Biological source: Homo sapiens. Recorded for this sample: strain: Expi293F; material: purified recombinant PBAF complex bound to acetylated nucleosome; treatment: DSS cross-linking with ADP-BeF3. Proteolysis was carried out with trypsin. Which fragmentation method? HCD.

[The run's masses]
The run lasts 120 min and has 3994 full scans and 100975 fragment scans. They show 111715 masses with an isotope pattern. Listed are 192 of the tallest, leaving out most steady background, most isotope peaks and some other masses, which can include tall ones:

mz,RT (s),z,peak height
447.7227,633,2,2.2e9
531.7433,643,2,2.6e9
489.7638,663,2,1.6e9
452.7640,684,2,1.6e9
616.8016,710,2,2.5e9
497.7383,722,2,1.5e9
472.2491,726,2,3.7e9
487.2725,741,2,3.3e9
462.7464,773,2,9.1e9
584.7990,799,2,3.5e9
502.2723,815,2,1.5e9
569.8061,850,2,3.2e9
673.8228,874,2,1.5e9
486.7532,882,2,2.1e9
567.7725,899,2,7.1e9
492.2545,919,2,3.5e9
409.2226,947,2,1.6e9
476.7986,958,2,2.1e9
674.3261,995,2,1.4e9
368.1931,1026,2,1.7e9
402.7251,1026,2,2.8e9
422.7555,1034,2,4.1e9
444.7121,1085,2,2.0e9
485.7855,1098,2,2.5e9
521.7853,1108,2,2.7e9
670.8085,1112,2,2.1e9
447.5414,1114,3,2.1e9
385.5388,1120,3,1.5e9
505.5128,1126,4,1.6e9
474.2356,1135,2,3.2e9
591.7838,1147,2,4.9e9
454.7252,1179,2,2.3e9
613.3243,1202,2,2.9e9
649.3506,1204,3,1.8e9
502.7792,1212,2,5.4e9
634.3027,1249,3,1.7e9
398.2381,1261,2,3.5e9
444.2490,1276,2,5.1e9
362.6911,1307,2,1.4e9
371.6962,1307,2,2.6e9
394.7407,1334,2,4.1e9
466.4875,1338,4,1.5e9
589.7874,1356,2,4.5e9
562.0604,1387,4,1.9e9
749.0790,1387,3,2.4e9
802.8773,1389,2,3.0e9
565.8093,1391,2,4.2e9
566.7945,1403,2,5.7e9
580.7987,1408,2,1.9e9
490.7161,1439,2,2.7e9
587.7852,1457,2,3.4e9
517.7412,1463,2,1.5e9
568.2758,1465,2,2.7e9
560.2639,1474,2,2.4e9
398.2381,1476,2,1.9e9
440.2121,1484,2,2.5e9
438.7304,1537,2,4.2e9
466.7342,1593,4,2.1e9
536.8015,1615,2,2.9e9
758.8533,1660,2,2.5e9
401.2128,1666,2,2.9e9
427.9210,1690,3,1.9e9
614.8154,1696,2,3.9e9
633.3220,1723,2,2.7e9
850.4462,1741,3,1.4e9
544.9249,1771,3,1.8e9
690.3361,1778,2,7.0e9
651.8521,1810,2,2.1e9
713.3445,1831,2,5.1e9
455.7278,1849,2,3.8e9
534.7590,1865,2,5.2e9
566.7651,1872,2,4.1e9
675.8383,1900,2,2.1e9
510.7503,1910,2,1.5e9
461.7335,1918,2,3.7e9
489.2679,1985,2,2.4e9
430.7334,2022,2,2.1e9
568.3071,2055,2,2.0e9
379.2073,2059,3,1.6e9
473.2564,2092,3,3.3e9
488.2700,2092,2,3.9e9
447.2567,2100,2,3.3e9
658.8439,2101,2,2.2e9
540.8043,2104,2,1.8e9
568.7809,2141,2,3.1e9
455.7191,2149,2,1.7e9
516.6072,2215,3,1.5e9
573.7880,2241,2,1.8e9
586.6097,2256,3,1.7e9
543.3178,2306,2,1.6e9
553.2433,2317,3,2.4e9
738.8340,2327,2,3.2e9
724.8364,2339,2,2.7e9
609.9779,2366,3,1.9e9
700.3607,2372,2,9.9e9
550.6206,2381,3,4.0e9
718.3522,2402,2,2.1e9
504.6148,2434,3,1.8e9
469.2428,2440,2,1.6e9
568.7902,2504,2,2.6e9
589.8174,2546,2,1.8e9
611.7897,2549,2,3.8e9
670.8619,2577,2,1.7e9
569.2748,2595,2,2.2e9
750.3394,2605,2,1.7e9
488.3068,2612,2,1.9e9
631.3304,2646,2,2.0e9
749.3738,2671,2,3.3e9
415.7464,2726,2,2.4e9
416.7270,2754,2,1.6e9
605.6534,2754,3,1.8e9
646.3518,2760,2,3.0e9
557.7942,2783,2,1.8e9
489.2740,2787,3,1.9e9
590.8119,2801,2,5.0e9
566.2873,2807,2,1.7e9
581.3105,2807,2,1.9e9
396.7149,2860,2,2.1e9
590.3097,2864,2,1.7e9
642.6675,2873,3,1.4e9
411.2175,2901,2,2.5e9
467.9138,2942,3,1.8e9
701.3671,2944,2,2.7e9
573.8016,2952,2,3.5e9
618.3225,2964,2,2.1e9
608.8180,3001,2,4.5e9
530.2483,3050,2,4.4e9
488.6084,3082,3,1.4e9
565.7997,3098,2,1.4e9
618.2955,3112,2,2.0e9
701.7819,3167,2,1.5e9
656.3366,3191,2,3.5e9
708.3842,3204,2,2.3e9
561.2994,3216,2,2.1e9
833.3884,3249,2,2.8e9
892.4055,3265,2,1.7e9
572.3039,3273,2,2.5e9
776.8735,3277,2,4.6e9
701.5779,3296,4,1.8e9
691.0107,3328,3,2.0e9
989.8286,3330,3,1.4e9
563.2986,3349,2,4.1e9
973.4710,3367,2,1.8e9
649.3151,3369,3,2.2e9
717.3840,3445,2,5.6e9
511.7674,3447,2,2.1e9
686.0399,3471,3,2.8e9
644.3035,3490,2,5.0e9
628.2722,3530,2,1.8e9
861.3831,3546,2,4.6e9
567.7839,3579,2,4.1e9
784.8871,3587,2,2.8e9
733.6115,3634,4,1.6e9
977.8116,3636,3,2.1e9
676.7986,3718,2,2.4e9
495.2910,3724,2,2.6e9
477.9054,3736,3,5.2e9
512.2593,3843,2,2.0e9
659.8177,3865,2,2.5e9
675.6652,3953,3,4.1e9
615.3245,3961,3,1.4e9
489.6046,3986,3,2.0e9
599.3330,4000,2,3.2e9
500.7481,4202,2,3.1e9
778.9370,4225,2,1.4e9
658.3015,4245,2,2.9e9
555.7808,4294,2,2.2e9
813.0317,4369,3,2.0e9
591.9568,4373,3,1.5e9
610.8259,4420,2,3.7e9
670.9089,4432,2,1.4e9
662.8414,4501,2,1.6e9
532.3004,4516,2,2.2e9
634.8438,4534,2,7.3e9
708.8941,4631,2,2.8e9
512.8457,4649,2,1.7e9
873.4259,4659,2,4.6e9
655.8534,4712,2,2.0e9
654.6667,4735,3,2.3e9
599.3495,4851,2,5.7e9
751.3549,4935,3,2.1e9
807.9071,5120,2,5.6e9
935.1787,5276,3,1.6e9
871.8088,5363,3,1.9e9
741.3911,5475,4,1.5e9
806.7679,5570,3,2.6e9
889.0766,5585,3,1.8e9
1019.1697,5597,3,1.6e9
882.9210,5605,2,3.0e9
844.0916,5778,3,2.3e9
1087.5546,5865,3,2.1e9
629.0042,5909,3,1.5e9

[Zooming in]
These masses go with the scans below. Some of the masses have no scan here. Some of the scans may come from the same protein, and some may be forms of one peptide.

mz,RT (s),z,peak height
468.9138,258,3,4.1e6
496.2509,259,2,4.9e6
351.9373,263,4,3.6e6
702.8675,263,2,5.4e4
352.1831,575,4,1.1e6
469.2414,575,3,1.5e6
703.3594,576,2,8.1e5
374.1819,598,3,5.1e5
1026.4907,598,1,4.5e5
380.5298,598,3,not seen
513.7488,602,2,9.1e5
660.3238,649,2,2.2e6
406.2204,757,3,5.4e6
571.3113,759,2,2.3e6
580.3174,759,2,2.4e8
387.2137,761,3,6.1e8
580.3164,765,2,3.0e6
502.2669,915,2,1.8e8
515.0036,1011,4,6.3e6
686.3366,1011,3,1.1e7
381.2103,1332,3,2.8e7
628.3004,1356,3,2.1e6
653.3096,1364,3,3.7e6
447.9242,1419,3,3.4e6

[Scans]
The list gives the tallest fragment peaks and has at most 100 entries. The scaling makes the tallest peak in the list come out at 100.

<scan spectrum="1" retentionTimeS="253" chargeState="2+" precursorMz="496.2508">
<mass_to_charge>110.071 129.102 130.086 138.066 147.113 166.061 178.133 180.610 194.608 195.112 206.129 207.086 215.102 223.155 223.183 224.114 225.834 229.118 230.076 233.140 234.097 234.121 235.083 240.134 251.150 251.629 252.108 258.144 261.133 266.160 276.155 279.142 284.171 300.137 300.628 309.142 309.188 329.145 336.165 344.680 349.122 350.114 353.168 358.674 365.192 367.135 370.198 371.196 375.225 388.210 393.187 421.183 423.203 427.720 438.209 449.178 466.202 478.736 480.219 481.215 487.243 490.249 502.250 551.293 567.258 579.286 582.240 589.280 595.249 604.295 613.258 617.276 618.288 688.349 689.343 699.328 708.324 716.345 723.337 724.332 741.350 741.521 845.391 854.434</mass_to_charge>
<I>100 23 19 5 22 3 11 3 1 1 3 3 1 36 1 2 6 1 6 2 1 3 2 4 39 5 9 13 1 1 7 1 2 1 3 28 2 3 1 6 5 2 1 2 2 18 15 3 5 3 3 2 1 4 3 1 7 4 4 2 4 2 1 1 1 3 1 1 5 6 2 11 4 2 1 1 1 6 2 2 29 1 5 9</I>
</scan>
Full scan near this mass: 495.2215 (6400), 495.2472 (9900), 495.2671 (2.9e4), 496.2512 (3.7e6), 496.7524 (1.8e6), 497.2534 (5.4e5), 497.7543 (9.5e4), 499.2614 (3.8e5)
Ions assigned: y(1) +K at 147.113, y(2) +E at 276.155, y(3) +V at 375.225, y(4) +D at 490.249, y(5) +N at 604.295, y(6) +H at 741.350, y(7) +L at 854.434, y(7)++ at 427.720, b(2) +HL at 251.150, b(3) +H at 388.210, b(4) +N at 502.250, b(4)++ at 251.629, b(5) +D at 617.276, b(5)++ at 309.142, b(6) +V at 716.345, b(6)++ at 358.674, b(7) +E at 845.391, b(7)++ at 423.203, y(1)-H2O at 129.102, y(1)-NH3 at 130.086, y(2)-H2O at 258.144, y(6)-H2O at 723.337, y(6)-NH3 at 724.332, b(2)-H2O at 233.140, b(3)-H2O at 370.198, b(5)-H2O++ at 300.137, b(5)-NH3++ at 300.628, a(2) at 223.155, a(5) at 589.280, a(6) at 688.349, p-H2O++ at 487.243, int DV at 215.102, int HN-CO at 224.114, int VE at 229.118, int ND at 230.076, int HN at 252.108, int NDV at 329.145, int LHN at 365.192, int HND at 367.135, int HNDV at 466.202, int LHND at 480.219, imm. H at 110.071
Peptide call: HLHNDVEK
Conf.: near certain, 99%
Next best: none
Source protein: Protein polybromo-1 (PBRM1, Q86U86)

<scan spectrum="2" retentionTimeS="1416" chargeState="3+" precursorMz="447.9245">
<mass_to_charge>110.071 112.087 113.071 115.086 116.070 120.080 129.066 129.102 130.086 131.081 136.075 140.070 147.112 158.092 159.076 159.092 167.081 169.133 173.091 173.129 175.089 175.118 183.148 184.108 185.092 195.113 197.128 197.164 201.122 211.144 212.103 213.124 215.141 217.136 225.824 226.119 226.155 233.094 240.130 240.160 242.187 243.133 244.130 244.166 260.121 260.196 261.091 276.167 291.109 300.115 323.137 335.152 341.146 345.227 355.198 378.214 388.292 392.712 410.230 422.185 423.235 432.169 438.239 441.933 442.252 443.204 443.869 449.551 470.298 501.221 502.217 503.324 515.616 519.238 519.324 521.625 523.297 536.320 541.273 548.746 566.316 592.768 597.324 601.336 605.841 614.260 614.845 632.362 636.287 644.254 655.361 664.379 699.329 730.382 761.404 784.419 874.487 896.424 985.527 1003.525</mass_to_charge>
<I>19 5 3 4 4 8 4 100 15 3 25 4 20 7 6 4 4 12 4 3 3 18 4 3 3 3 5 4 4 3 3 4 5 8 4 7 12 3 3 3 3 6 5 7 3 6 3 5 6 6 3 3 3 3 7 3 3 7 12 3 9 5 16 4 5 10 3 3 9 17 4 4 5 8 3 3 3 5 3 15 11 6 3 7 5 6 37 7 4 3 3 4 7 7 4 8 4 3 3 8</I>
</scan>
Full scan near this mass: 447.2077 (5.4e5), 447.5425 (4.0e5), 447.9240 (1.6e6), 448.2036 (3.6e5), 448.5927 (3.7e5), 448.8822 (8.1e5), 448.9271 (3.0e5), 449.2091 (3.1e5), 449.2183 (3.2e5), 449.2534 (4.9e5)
Ions assigned: y(1) +K at 147.112, y(2) +L at 260.196, y(3) +K at 388.292, y(4) +D at 503.324, y(5) +E at 632.362, y(6) +E at 761.404, y(7) +I at 874.487, y(8) +E at 1003.525, y(9)++ +K at 566.316, y(10)++ +P at 614.845, y(10)+++ at 410.230, b(2) +LP at 211.144, y(1)-H2O at 129.102, y(1)-NH3 at 130.086, y(2)-H2O at 242.187, y(8)-H2O at 985.527, y(10)-H2O++ at 605.841, a(2) at 183.148, p-NH3+++ at 442.252
Peptide call: LPKEIEEDKLK
Conf.: near certain, 99%
Next best: none
Source protein: Protein polybromo-1 (PBRM1, Q86U86)

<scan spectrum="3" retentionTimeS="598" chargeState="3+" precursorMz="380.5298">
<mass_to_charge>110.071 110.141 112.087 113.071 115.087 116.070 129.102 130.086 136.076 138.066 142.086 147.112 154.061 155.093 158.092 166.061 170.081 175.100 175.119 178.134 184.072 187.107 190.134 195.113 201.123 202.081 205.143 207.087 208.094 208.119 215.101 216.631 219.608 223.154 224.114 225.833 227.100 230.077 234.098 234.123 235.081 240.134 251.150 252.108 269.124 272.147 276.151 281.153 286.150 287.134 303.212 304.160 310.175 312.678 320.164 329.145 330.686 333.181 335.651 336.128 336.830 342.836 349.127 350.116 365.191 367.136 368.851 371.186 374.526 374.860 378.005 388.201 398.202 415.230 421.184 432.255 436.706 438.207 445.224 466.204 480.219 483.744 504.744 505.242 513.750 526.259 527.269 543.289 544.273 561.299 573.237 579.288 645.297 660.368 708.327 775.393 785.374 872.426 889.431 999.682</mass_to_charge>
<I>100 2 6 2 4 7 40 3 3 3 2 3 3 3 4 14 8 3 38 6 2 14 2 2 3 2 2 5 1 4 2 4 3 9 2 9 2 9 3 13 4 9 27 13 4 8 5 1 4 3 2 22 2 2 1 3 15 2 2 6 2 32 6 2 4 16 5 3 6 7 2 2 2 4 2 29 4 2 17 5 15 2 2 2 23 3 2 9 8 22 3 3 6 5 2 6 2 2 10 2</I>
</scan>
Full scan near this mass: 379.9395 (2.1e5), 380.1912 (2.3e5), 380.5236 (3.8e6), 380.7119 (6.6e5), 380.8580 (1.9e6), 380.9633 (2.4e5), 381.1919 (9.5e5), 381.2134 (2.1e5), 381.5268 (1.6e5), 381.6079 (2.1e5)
Ions assigned: y(1) +R at 175.119, y(2) +E at 304.160, y(3) +K at 432.255, y(3)++ at 216.631, y(4) +E at 561.299, y(4)++ at 281.153, y(5) +V at 660.368, y(5)++ at 330.686, y(6) +D at 775.393, y(6)++ at 388.201, y(7) +N at 889.431, y(7)++ at 445.224, y(8)++ +H at 513.750, y(8)+++ at 342.836, b(2) +LH at 251.150, b(3) +N at 365.191, b(4) +D at 480.219, b(5) +V at 579.288, b(6) +E at 708.327, y(1)-NH3 at 158.092, y(2)-H2O at 286.150, y(2)-NH3 at 287.134, y(3)-NH3 at 415.230, y(3)-NH3++ at 208.119, y(4)-H2O at 543.289, y(4)-NH3 at 544.273, y(4)-H2O++ at 272.147, y(7)-NH3++ at 436.706, y(8)-H2O++ at 504.744, y(8)-NH3++ at 505.242, a(2) at 223.154, p-H2O+++ at 374.526, p-NH3+++ at 374.860, int DV-CO at 187.107, int ND-CO at 202.081, int DV at 215.101, int HN-CO at 224.114, int ND at 230.077, int HN at 252.108, int NDV at 329.145, int HND at 367.136, int HNDV at 466.204, imm. H at 110.071, imm. R-NH3 at 112.087
Peptide call: LHNDVEKER
Conf.: near certain, 99%
Next best: none
Source protein: Protein polybromo-1 (PBRM1, Q86U86)

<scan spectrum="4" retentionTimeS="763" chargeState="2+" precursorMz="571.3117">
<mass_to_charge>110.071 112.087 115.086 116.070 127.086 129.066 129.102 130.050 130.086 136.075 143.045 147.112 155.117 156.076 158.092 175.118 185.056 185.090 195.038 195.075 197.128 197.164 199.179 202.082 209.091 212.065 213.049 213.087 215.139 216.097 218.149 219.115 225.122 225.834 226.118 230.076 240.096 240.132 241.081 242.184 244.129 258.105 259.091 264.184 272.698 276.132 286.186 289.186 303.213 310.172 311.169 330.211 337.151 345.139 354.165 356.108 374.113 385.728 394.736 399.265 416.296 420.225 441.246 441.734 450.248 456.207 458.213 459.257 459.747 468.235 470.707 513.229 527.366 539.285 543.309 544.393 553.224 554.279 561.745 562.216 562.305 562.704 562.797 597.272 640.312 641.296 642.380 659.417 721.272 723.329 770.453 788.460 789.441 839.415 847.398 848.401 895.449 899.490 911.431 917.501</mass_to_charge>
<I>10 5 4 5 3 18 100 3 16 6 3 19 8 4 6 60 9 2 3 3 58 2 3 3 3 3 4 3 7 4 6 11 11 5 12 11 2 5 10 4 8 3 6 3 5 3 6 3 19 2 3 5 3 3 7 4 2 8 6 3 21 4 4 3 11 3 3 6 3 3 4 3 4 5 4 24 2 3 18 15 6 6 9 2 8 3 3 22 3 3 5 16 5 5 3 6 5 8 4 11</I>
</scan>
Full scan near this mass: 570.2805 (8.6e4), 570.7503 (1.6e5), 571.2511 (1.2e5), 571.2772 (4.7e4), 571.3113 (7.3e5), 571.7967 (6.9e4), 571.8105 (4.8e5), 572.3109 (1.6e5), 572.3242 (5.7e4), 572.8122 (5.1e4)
Ions assigned: no assignments
Peptide call: none found

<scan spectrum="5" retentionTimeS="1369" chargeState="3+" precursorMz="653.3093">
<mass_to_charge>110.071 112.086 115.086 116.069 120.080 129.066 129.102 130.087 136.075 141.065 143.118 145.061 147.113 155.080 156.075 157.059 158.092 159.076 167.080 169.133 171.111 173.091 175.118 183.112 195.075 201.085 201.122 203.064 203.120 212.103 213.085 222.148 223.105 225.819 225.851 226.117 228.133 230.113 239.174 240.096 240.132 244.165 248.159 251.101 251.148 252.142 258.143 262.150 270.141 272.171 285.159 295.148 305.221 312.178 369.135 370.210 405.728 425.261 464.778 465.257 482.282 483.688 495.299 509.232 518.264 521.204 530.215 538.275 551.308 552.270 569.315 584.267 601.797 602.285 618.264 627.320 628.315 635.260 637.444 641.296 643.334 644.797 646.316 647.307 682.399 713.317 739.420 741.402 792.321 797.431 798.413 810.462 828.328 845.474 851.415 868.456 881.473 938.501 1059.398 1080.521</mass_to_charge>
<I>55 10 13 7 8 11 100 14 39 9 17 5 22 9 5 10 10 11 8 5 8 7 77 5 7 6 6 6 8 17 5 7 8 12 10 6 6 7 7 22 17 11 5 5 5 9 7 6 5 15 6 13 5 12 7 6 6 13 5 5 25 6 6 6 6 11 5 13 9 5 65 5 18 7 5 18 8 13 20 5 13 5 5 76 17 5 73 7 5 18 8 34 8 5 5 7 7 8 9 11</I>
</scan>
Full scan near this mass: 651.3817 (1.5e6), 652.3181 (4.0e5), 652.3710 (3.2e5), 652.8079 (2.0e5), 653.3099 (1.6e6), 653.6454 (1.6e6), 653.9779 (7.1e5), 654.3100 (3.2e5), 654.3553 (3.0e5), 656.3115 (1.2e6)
Ions assigned: y(1) +R at 175.118, y(2) +H at 312.178, y(3) +L at 425.261, y(4) +G at 482.282, y(5) +S at 569.315, y(5)++ at 285.159, y(6) +L at 682.399, y(7) +G at 739.420, y(7)++ at 370.210, y(8) +A at 810.462, y(8)++ at 405.728, y(10) +GA at 938.501, b(5) at 602.285, y(1)-NH3 at 158.092, y(2)-NH3 at 295.148, y(4)-NH3 at 465.257, y(5)-H2O at 551.308, b(2)-H2O at 240.096, b(3)-H2O at 369.135, b(5)-H2O at 584.267, b(6)-H2O at 713.317, b(7)-H2O at 828.328, b(10)-H2O++ at 530.215, a(1) at 159.076, a(2) at 230.113, p-H2O+++ at 647.307, int GA at 129.066, int GL-CO at 143.118, int SG at 145.061, int GL at 171.111, int AE-CO at 173.091, int LS-H2O at 183.112, int AE at 201.085, int LS at 201.122, int DS at 203.064, int EK-H2O at 240.132, int LH at 251.148, int EK at 258.143, imm. H at 110.071, imm. R-NH3 at 112.086
Peptide call: [+57.0215]-EAEKSEDSSGAAGLSGLHR
Conf.: toss-up, 45%
Next best: EAEK[+57.0215]SEDSSGAAGLSGLHR, long shot, 15%; E[+57.0215]AEKSEDSSGAAGLSGLHR, long shot, 10%; EAE[+57.0215]KSEDSSGAAGLSGLHR, long shot, 5%
Localization is not certain.
Source protein: Protein polybromo-1 (PBRM1, Q86U86), if the peptide is right

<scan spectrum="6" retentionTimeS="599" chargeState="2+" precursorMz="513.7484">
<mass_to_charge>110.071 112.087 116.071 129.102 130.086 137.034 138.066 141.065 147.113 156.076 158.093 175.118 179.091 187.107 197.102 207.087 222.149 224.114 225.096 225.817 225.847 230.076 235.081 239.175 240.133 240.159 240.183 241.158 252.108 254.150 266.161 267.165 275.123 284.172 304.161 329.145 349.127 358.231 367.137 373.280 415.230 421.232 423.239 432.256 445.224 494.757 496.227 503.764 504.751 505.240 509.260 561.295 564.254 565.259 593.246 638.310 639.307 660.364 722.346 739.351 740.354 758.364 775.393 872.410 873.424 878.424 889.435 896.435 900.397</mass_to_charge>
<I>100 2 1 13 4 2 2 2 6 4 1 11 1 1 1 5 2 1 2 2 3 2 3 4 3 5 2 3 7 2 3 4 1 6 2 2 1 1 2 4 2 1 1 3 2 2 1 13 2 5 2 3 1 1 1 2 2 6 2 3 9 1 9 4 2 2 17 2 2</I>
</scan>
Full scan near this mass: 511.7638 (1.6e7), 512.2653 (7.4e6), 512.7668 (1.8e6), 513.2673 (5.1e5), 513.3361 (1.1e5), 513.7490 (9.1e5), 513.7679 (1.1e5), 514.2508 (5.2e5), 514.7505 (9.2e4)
Relative to scan 3, the neutral mass is about 113.09 Da lighter. Recurring here: that scan's y(1), y(2), y(3), y(4), y(5), y(6), y(7) and y(7)++. Moved by the same mass: that scan's b(3) to 252.108 (b(2) here), b(4) to 367.137 (b(3) here).
Ions assigned: y(1) +R at 175.118, y(2) +E at 304.161, y(3) +K at 432.256, y(4) +E at 561.295, y(5) +V at 660.364, y(6) +D at 775.393, y(7) +N at 889.435, y(7)++ at 445.224, b(2) +HN at 252.108, b(3) +D at 367.137, y(1)-NH3 at 158.093, y(3)-NH3 at 415.230, y(6)-NH3 at 758.364, y(7)-NH3 at 872.410, b(2)-NH3 at 235.081, b(3)-H2O at 349.127, a(2) at 224.114, p-H2O++ at 504.751, p-NH3++ at 505.240, int ND at 230.076, int NDV at 329.145, imm. H at 110.071, imm. R-NH3 at 112.087
Peptide call: HNDVEKER
Conf.: near certain, 99%
Next best: none
Source protein: Protein polybromo-1 (PBRM1, Q86U86)

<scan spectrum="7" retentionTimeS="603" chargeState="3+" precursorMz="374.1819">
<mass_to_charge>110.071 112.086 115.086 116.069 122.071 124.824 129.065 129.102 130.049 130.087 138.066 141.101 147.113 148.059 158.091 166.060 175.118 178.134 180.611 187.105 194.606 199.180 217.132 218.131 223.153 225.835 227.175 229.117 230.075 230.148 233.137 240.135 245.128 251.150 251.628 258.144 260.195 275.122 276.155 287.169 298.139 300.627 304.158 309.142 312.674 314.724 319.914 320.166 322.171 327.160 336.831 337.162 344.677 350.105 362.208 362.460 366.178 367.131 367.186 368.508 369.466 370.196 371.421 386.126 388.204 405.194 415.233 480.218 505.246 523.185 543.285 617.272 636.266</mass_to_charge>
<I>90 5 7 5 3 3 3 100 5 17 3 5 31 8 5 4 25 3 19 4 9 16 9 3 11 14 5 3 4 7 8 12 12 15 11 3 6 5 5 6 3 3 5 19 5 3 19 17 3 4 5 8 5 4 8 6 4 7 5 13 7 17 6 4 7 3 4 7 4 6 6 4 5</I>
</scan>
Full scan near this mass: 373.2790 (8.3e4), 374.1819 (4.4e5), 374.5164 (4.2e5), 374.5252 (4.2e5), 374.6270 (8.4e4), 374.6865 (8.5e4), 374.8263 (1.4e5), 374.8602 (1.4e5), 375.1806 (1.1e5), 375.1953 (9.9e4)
Against scan 1, the neutral mass is about 129.04 Da heavier. The peaks in common include scan 1's b(2), b(3), b(4)++, b(5) and b(5)++. Shifted by that mass: scan 1's y(1) to 276.155 (y(2) here), y(2) to 405.194 (y(3) here).
Ions assigned: y(1) +E at 148.059, y(2) +K at 276.155, y(3) +E at 405.194, b(2) +HL at 251.150, b(3) +H at 388.204, b(3)++ at 194.606, b(4)++ +N at 251.628, b(5) +D at 617.272, b(5)++ at 309.142, y(1)-H2O at 130.049, y(2)-H2O at 258.144, b(2)-H2O at 233.137, b(3)-H2O at 370.196, b(5)-NH3++ at 300.627, a(2) at 223.153, p-NH3+++ at 368.508, int HND at 367.131, int LHND at 480.218, imm. H at 110.071
Peptide call: HLHNDVEKE
Conf.: near certain, 99%
Next best: none
Source protein: Protein polybromo-1 (PBRM1, Q86U86)

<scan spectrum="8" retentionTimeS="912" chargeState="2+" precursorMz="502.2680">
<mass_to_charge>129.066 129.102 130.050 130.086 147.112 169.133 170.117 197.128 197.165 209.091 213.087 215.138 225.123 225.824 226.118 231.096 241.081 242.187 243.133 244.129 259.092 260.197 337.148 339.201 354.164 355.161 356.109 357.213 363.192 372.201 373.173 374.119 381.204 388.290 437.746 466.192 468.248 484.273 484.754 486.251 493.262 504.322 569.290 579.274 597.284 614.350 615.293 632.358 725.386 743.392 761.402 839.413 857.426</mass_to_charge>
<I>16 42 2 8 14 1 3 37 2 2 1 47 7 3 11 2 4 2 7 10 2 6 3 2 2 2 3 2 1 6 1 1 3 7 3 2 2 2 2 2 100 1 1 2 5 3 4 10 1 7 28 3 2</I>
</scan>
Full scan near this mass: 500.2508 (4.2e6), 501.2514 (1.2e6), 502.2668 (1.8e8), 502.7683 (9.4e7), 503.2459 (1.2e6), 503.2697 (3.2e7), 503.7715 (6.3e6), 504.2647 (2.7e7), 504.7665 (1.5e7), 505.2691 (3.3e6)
Compared with scan 2, this peptide measures about 338.23 Da lighter. Recurring here: that scan's y(1), y(2), y(3), y(5) and y(6).
Ions assigned: y(1) +K at 147.112, y(2) +L at 260.197, y(3) +K at 388.290, y(5) +ED at 632.358, y(6) +E at 761.402, y(6)++ at 381.204, y(7)++ +I at 437.746, b(2) +EI at 243.133, b(7) at 857.426, y(1)-H2O at 129.102, y(1)-NH3 at 130.086, y(2)-H2O at 242.187, y(5)-H2O at 614.350, y(6)-H2O at 743.392, y(6)-H2O++ at 372.201, b(2)-H2O at 225.123, b(3)-H2O at 354.164, b(7)-H2O at 839.413, a(2) at 215.138, p-H2O++ at 493.262, int EE-CO at 231.096, int EE-H2O at 241.081, int DK at 244.129, int EE at 259.092, int EDK-H2O at 355.161, int EED-H2O at 356.109, int DKL at 357.213, int EDK at 373.173, int EED at 374.119, int EDKL at 486.251
Peptide call: EIEEDKLK
Conf.: near certain, 99%
Next best: none
Source protein: Protein polybromo-1 (PBRM1, Q86U86)

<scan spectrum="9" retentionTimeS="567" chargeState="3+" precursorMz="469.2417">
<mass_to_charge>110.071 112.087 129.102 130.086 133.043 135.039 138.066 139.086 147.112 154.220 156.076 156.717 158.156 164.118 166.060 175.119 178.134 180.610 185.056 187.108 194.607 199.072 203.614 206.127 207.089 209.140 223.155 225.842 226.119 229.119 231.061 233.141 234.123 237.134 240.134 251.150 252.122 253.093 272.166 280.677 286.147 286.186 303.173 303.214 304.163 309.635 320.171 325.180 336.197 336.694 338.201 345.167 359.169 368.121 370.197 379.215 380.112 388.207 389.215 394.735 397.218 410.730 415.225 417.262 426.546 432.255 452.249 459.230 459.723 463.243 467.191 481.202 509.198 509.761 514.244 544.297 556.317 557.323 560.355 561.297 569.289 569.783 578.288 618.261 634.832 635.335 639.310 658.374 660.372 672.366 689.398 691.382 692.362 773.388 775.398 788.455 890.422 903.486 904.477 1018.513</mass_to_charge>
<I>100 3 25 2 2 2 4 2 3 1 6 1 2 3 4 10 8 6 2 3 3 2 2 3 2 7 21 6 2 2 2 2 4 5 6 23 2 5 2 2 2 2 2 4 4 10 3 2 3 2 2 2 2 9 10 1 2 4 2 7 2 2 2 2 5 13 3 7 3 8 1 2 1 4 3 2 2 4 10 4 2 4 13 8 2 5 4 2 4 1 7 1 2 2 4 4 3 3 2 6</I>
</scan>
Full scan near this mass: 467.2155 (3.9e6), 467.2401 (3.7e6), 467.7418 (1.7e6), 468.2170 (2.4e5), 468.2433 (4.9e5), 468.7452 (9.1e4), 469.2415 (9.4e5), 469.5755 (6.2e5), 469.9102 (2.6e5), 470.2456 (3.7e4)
Against scan 7, this peptide measures about 285.18 Da heavier. Recurring here: scan 7's b(2), b(3) and b(3)++.
Ions assigned: y(1) +K at 147.112, y(2) +R at 303.214, y(3) +E at 432.255, y(4) +K at 560.355, y(4)++ at 280.677, y(5) +E at 689.398, y(6) +V at 788.455, y(6)++ at 394.735, y(7) +D at 903.486, y(7)++ at 452.249, y(8) +N[+0.9840] at 1018.513, y(8)++ at 509.761, y(9)++ +H at 578.288, y(10)++ +L at 634.832, b(2) +HL at 251.150, b(3) +H at 388.207, b(3)++ at 194.607, b(4)++ +N[+0.9840] at 252.122, b(5) +D at 618.261, b(5)++ at 309.635, b(6)++ +V at 359.169, y(1)-H2O at 129.102, y(1)-NH3 at 130.086, y(2)-NH3 at 286.186, y(3)-NH3 at 415.225, y(4)-NH3++ at 272.166, y(5)-NH3 at 672.366, y(5)-H2O++ at 336.197, y(9)-H2O++ at 569.289, y(9)-NH3++ at 569.783, b(2)-H2O at 233.141, b(3)-H2O at 370.197, a(2) at 223.155, p-H2O+++ at 463.243, int VE at 229.119, int N[+0.9840]D at 231.061, int HN[+0.9840] at 253.093, int HN[+0.9840]D at 368.121, int HN[+0.9840]DV at 467.191, int LHN[+0.9840]D at 481.202, imm. H at 110.071, imm. R-NH3 at 112.087
Peptide call: HLHN[+0.9840]DVEKERK
Conf.: near certain, 99%
Next best: none
Source protein: Protein polybromo-1 (PBRM1, Q86U86)

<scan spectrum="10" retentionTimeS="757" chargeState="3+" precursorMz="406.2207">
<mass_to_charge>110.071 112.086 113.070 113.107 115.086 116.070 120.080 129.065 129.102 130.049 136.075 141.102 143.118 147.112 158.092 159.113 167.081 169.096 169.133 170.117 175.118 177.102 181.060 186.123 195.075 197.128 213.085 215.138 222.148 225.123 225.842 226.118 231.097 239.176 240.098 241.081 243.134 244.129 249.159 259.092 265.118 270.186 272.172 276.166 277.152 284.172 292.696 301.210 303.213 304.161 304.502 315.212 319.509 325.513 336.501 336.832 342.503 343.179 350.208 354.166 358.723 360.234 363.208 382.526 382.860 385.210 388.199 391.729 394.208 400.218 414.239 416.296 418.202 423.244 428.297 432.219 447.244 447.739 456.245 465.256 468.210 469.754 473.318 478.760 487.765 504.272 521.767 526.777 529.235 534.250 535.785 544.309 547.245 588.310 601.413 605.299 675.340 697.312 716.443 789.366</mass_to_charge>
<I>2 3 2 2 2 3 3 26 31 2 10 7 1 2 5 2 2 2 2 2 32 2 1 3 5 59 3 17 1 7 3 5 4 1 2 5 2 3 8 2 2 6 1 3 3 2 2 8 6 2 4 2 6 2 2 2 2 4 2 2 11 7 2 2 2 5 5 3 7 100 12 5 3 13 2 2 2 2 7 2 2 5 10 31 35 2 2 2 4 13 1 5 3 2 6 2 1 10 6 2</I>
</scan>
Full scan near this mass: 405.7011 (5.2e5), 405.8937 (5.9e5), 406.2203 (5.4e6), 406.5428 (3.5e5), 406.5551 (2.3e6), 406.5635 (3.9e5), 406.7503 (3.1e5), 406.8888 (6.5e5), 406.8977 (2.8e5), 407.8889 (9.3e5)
Ions assigned: y(1) +R at 175.118, y(2) +K at 303.213, y(3) +L at 416.296, y(4) +K[+57.0215] at 601.413, y(4)++ at 301.210, y(5) +D at 716.443, y(5)++ at 358.723, y(6)++ +E at 423.244, y(7)++ +E at 487.765, y(7)+++ at 325.513, y(8)++ +I at 544.309, y(8)+++ at 363.208, b(2) +EI at 243.134, y(1)-NH3 at 158.092, y(4)-NH3++ at 292.696, y(5)-NH3++ at 350.208, y(6)-H2O++ at 414.239, y(7)-H2O++ at 478.760, b(2)-H2O at 225.123, b(3)-H2O at 354.166, a(2) at 215.138, p-H2O+++ at 400.218, int EE-CO at 231.097, int EE-H2O at 241.081, int EE at 259.092, imm. R-NH3 at 112.086
Peptide call: EIEEDK[+57.0215]LKR
Conf.: toss-up, 45%
Next best: EIEEDKLK[+57.0215]R, long shot, 30%
Localization is not certain.
Source protein: Protein polybromo-1 (PBRM1, Q86U86), if the peptide is right

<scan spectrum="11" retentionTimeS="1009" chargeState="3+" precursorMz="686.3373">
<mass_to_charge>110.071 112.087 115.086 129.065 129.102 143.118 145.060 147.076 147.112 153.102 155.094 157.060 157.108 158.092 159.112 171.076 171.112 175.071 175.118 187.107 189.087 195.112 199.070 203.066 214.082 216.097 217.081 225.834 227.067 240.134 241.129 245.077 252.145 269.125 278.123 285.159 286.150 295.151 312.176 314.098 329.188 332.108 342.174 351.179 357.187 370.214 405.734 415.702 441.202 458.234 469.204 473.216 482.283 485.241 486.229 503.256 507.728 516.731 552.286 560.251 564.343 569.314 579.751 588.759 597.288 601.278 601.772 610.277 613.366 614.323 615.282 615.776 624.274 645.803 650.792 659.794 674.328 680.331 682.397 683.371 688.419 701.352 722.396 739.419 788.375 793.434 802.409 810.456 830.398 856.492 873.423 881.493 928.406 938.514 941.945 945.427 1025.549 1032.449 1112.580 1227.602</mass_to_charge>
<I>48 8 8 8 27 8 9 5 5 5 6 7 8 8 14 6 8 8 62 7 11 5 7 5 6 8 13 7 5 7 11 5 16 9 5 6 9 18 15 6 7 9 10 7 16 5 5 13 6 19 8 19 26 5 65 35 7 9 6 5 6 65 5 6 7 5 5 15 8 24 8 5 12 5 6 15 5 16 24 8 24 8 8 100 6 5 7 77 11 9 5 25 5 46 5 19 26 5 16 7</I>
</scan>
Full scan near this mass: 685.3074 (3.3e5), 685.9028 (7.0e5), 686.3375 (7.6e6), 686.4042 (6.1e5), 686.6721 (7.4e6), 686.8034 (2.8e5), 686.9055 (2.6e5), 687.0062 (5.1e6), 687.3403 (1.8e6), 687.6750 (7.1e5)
Ions assigned: y(1) +R at 175.118, y(2) +H at 312.176, y(4) +GL at 482.283, y(5) +S at 569.314, y(5)++ at 285.159, y(6) +L at 682.397, y(7) +G at 739.419, y(7)++ at 370.214, y(8) +A at 810.456, y(8)++ at 405.734, y(9) +A at 881.493, y(10) +G at 938.514, y(11) +S at 1025.549, y(12) +S at 1112.580, y(13) +D at 1227.602, b(2) +RE at 286.150, b(3) +A at 357.187, b(4) +E at 486.229, b(5) +K at 614.323, b(6) +S at 701.352, b(6)++ at 351.179, b(7) +E at 830.398, b(7)++ at 415.702, b(8) +D at 945.427, b(8)++ at 473.216, b(9) +S at 1032.449, b(9)++ at 516.731, b(10)++ +S at 560.251, b(11)++ +G at 588.759, b(12)++ +A at 624.274, b(13)++ +A at 659.794, b(18)++ at 873.423, b(19)++ +H at 941.945, y(1)-H2O at 157.108, y(1)-NH3 at 158.092, y(2)-NH3 at 295.151, y(5)-NH3 at 552.286, y(7)-NH3 at 722.396, y(8)-NH3 at 793.434, b(2)-NH3 at 269.125, b(4)-NH3 at 469.204, b(6)-H2O++ at 342.174, b(8)-NH3 at 928.406, b(9)-H2O++ at 507.728, b(11)-H2O++ at 579.751, b(13)-H2O++ at 650.792, a(3) at 329.188, a(4) at 458.234, p-H2O+++ at 680.331, int GA at 129.065, int GL-CO at 143.118, int SG at 145.060, int SS-CO at 147.076, int SS-H2O at 157.060, int GL at 171.112, int SS at 175.071, int SE-CO at 189.087, int SE-H2O at 199.070, int DS at 203.066, int SGA at 216.097, int SE at 217.081, int ED-H2O at 227.067, int ED at 245.077, int SED-H2O at 314.098, int SED at 332.108, imm. H at 110.071, imm. R-NH3 at 112.087
Peptide call: REAEKSEDSSGAAGLSGLHR
Conf.: near certain, 99%
Next best: none
Source protein: Protein polybromo-1 (PBRM1, Q86U86)

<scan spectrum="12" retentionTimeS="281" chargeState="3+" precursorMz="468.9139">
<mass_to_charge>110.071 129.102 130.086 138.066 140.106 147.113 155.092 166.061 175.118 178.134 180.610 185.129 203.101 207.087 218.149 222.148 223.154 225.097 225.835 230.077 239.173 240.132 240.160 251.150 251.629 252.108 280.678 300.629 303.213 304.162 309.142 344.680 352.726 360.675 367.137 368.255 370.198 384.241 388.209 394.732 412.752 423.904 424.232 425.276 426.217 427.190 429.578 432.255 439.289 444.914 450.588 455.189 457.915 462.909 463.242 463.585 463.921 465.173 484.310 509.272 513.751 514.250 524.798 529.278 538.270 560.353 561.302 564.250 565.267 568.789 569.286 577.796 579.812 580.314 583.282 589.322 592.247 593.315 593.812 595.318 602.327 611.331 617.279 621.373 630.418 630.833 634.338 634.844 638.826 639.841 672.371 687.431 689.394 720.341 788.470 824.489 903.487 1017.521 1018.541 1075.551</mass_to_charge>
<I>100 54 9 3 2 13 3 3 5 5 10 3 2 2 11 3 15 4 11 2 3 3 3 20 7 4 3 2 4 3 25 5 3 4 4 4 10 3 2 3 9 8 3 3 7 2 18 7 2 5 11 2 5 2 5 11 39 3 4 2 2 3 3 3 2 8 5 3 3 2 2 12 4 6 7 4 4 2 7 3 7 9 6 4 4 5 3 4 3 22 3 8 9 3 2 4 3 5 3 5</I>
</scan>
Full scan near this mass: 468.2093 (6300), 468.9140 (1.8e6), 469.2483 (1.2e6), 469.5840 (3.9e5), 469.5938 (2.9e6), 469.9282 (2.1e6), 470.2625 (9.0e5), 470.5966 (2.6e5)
Against scan 9, the neutral mass is about 0.98 Da lighter. Shared peaks include that scan's y(2), y(3), y(4), y(4)++, y(5), y(6), y(6)++ and y(7). Shifted by that mass, divided by the ion's charge: scan 9's b(4)++ to 251.629, b(5) to 617.279, b(5)++ to 309.142, y(8) to 1017.521, y(8)++ to 509.272.
Ions assigned: y(1) +K at 147.113, y(2) +R at 303.213, y(3) +E at 432.255, y(4) +K at 560.353, y(4)++ at 280.678, y(5) +E at 689.394, y(6) +V at 788.470, y(6)++ at 394.732, y(7) +D at 903.487, y(8) +N at 1017.521, y(8)++ at 509.272, y(9)++ +H at 577.796, y(10)++ +L at 634.338, b(2) +HL at 251.150, b(3) +H at 388.209, b(4)++ +N at 251.629, b(5) +D at 617.279, b(5)++ at 309.142, y(1)-H2O at 129.102, y(1)-NH3 at 130.086, y(5)-NH3 at 672.371, y(9)-H2O++ at 568.789, y(9)-NH3++ at 569.286, b(3)-H2O at 370.198, b(5)-NH3++ at 300.629, a(2) at 223.154, p-H2O+++ at 462.909, p-NH3+++ at 463.242, int HND at 367.137, imm. H at 110.071
Peptide call: HLHNDVEKERK
Conf.: near certain, 99%
Next best: none
Source protein: Protein polybromo-1 (PBRM1, Q86U86)

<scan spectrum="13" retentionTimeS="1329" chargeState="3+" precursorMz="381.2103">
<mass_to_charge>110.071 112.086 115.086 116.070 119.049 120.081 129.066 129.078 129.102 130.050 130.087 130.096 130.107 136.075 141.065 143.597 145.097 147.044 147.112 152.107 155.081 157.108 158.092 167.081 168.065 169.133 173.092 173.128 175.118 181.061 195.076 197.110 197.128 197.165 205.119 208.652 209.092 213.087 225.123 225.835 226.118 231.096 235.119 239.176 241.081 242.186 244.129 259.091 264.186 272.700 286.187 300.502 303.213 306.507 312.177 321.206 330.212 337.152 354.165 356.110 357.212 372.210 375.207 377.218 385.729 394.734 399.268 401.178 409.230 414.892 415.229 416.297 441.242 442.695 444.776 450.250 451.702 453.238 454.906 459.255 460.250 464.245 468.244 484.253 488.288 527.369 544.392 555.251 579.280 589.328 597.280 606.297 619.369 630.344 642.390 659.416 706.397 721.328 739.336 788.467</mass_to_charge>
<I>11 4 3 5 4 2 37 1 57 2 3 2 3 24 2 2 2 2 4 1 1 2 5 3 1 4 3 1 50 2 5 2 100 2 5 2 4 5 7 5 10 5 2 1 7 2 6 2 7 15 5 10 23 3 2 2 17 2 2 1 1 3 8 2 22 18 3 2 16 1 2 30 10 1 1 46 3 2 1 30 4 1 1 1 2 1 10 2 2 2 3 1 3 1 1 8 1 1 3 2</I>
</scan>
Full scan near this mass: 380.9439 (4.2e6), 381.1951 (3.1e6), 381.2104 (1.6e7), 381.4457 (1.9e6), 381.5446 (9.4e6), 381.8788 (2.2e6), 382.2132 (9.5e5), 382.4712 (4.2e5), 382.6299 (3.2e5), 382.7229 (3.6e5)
Ions assigned: y(1) +R at 175.118, y(2) +K at 303.213, y(3) +L at 416.297, y(3)++ at 208.652, y(4) +K at 544.392, y(4)++ at 272.700, y(5) +D at 659.416, y(5)++ at 330.212, y(6) +E at 788.467, y(6)++ at 394.734, y(7)++ +E at 459.255, y(7)+++ at 306.507, b(2) +[-18.0106]-EI at 225.123, b(3) +E at 354.165, b(8)++ at 484.253, y(1)-H2O at 157.108, y(1)-NH3 at 158.092, y(2)-NH3 at 286.187, y(2)-NH3++ at 143.597, y(3)-NH3 at 399.268, y(4)-NH3 at 527.369, y(4)-NH3++ at 264.186, y(5)-NH3 at 642.390, y(5)-H2O++ at 321.206, y(6)-H2O++ at 385.729, y(7)-H2O++ at 450.250, a(2) at 197.128, p-H2O+++ at 375.207, int EE-CO at 231.096, int EE-H2O at 241.081, int KL at 242.186, int DK at 244.129, int EE at 259.091, int DKL at 357.212, imm. R-NH3 at 112.086
Peptide call: [-18.0106]-EIEEDKLKR
Conf.: likely, 70%
Next best: none
Source protein: Protein polybromo-1 (PBRM1, Q86U86), if the peptide is right

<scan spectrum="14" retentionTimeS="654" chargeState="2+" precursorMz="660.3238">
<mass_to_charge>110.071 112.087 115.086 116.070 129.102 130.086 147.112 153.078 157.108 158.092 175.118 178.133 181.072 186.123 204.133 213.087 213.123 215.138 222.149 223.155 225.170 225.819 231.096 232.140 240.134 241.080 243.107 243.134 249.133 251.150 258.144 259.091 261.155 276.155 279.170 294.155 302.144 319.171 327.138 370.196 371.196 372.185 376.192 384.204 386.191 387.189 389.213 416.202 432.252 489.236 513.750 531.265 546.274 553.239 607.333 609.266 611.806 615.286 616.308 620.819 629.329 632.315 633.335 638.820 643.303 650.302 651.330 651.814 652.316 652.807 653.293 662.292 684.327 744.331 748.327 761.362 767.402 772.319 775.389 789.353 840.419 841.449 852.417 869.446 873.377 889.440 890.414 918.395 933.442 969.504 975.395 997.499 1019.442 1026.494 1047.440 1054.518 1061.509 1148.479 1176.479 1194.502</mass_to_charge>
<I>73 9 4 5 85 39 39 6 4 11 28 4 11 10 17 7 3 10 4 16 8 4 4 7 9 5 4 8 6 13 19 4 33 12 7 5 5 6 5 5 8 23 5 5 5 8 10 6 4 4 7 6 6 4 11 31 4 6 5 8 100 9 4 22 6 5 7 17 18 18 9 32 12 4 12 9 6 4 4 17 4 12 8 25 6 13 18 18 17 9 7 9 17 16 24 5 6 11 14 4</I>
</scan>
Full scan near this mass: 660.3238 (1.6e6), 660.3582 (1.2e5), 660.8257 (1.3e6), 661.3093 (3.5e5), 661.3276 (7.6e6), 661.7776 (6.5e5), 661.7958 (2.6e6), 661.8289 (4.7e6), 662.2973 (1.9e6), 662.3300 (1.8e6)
Ions assigned: y(1) +R at 175.118, y(3) +KE at 432.252, y(6) +DVE at 775.389, y(7) +N at 889.440, y(8) +H at 1026.494, y(8)++ at 513.750, b(1) +[+43.0058]-H at 181.072, b(2) +L at 294.155, y(1)-H2O at 157.108, y(1)-NH3 at 158.092, a(1) at 153.078, p-H2O++ at 651.330, p-NH3++ at 651.814, imm. H at 110.071, imm. R-NH3 at 112.087, p-NH3++ isotope at 652.316
Peptide call: [+43.0058]-HLHNDVEKER
Conf.: toss-up, 50%
Next best: none
Source protein: Protein polybromo-1 (PBRM1, Q86U86), if the peptide is right

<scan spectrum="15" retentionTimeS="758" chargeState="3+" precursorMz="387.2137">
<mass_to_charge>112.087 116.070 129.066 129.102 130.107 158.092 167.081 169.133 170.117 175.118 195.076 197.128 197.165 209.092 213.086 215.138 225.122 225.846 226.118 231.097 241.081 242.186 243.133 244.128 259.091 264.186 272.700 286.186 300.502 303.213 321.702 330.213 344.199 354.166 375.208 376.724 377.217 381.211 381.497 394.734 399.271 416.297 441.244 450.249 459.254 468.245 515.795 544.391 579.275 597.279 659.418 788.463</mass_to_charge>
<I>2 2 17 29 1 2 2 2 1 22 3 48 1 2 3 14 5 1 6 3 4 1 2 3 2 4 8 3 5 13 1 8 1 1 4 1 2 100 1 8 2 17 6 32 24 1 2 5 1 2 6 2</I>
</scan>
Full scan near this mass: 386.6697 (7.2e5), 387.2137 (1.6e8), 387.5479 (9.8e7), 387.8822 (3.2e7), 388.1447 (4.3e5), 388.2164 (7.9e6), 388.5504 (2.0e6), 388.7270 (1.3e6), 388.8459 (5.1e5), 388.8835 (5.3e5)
Compared with scan 8, this peptide measures about 156.10 Da heavier. Shared peaks include that scan's b(2). Moved by the same mass, divided by the ion's charge: that scan's y(1) to 303.213 (y(2) here), y(2) to 416.297 (y(3) here), y(3) to 544.391 (y(4) here), y(5) to 788.463 (y(6) here), y(6)++ to 459.254 (y(7)++ here).
Ions assigned: y(1) +R at 175.118, y(2) +K at 303.213, y(3) +L at 416.297, y(4) +K at 544.391, y(4)++ at 272.700, y(5) +D at 659.418, y(5)++ at 330.213, y(6) +E at 788.463, y(6)++ at 394.734, y(7)++ +E at 459.254, y(8)++ +I at 515.795, y(8)+++ at 344.199, b(2) +EI at 243.133, y(1)-NH3 at 158.092, y(2)-NH3 at 286.186, y(3)-NH3 at 399.271, y(4)-NH3++ at 264.186, y(5)-NH3++ at 321.702, y(7)-H2O++ at 450.249, b(2)-H2O at 225.122, b(3)-H2O at 354.166, a(2) at 215.138, p-H2O+++ at 381.211, int EE-CO at 231.097, int EE-H2O at 241.081, int KL at 242.186, int DK at 244.128, int EE at 259.091, imm. R-NH3 at 112.087
Peptide call: EIEEDKLKR
Conf.: near certain, 99%
Next best: none
Source protein: Protein polybromo-1 (PBRM1, Q86U86)

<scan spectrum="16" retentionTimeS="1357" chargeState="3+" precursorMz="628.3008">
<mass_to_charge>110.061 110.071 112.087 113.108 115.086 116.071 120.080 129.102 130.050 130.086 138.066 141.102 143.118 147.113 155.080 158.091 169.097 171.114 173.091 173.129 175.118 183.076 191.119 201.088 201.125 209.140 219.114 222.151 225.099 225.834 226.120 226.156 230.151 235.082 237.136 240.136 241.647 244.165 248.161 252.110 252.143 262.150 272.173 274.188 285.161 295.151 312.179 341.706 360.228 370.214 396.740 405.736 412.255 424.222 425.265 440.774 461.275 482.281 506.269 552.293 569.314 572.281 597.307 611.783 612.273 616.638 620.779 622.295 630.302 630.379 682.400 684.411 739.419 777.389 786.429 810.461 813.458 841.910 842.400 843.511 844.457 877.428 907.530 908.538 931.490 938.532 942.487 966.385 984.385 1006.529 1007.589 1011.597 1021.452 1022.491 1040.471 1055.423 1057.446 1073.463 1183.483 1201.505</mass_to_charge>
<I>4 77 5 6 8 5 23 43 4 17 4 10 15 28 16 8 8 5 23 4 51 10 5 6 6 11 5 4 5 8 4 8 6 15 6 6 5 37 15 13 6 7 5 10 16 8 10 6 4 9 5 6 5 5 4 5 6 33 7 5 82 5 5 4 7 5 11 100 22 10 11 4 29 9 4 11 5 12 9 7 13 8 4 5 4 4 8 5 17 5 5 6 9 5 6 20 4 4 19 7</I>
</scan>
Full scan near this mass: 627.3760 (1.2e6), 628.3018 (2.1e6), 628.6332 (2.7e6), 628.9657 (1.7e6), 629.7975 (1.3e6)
Ions assigned: y(1) +R at 175.118, y(2) +H at 312.179, y(3) +L at 425.265, y(4) +G at 482.281, y(4)++ at 241.647, y(5) +S at 569.314, y(5)++ at 285.161, y(6) +L at 682.400, y(6)++ at 341.706, y(7) +G at 739.419, y(7)++ at 370.214, y(8) +A at 810.461, y(8)++ at 405.736, y(10) +GA at 938.532, y(16)++ at 777.389, y(17)++ +E at 841.910, y(18)++ +A at 877.428, b(2) +EA at 201.088, b(13) at 1201.505, y(1)-NH3 at 158.091, y(2)-NH3 at 295.151, y(5)-NH3 at 552.293, b(2)-H2O at 183.076, b(10)-H2O at 984.385, b(11)-H2O at 1055.423, b(13)-H2O at 1183.483, a(2) at 173.091, p-H2O+++ at 622.295, int GL-CO at 143.118, int GL at 171.114, int LS-CO at 173.129, int LS at 201.125, imm. H at 110.071, imm. R-NH3 at 112.087
Peptide call: EAEKSED[-18.0106]SSGAAGLSGLHR
Conf.: long shot, 20%
Next best: EAEKS[-18.0106]EDSSGAAGLSGLHR, long shot, 20%; EAEKSEDS[-18.0106]SGAAGLSGLHR, long shot, 15%; EAEKSEDSS[-18.0106]GAAGLSGLHR, long shot, 15%
Localization is not certain.
Source protein: Protein polybromo-1 (PBRM1, Q86U86), if the peptide is right

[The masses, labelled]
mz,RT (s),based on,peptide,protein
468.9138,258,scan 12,HLHNDVEKERK,PBRM1
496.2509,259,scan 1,HLHNDVEK,PBRM1
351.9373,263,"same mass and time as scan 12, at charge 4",HLHNDVEKERK,PBRM1
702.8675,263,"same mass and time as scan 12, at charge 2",HLHNDVEKERK,PBRM1
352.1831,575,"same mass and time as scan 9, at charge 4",HLHN[+0.9840]DVEKERK,PBRM1
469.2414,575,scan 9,HLHN[+0.9840]DVEKERK,PBRM1
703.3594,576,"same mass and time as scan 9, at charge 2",HLHN[+0.9840]DVEKERK,PBRM1
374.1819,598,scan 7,HLHNDVEKE,PBRM1
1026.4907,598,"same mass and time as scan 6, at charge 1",HNDVEKER,PBRM1
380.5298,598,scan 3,LHNDVEKER,PBRM1
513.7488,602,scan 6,HNDVEKER,PBRM1
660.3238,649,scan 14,[+43.0058]-HLHNDVEKER (only a guess),"PBRM1, if the peptide is right"
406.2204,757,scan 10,EIEEDK[+57.0215]LKR (only a guess),"PBRM1, if the peptide is right"
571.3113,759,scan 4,no label,-
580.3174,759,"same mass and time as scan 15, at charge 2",EIEEDKLKR,PBRM1
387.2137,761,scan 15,EIEEDKLKR,PBRM1
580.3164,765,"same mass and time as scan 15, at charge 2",EIEEDKLKR,PBRM1
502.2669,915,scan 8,EIEEDKLK,PBRM1
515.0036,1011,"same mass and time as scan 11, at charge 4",REAEKSEDSSGAAGLSGLHR,PBRM1
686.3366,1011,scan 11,REAEKSEDSSGAAGLSGLHR,PBRM1
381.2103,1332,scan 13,[-18.0106]-EIEEDKLKR (uncertain),"PBRM1, if the peptide is right"
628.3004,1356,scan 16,EAEKSED[-18.0106]SSGAAGLSGLHR (only a guess),"PBRM1, if the peptide is right"
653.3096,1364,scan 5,[+57.0215]-EAEKSEDSSGAAGLSGLHR (only a guess),"PBRM1, if the peptide is right"
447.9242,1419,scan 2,LPKEIEEDKLK,PBRM1

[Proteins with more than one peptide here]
- Scans 1, 2, 3, 6, 7, 8, 9, 11, 12 and 15: 9 peptides of Protein polybromo-1 (PBRM1, Q86U86). These scans cover residues 897-907, 910-921 and 926-945 of its 1689 residues. Scans 5, 10, 13, 14 and 16 may belong here too.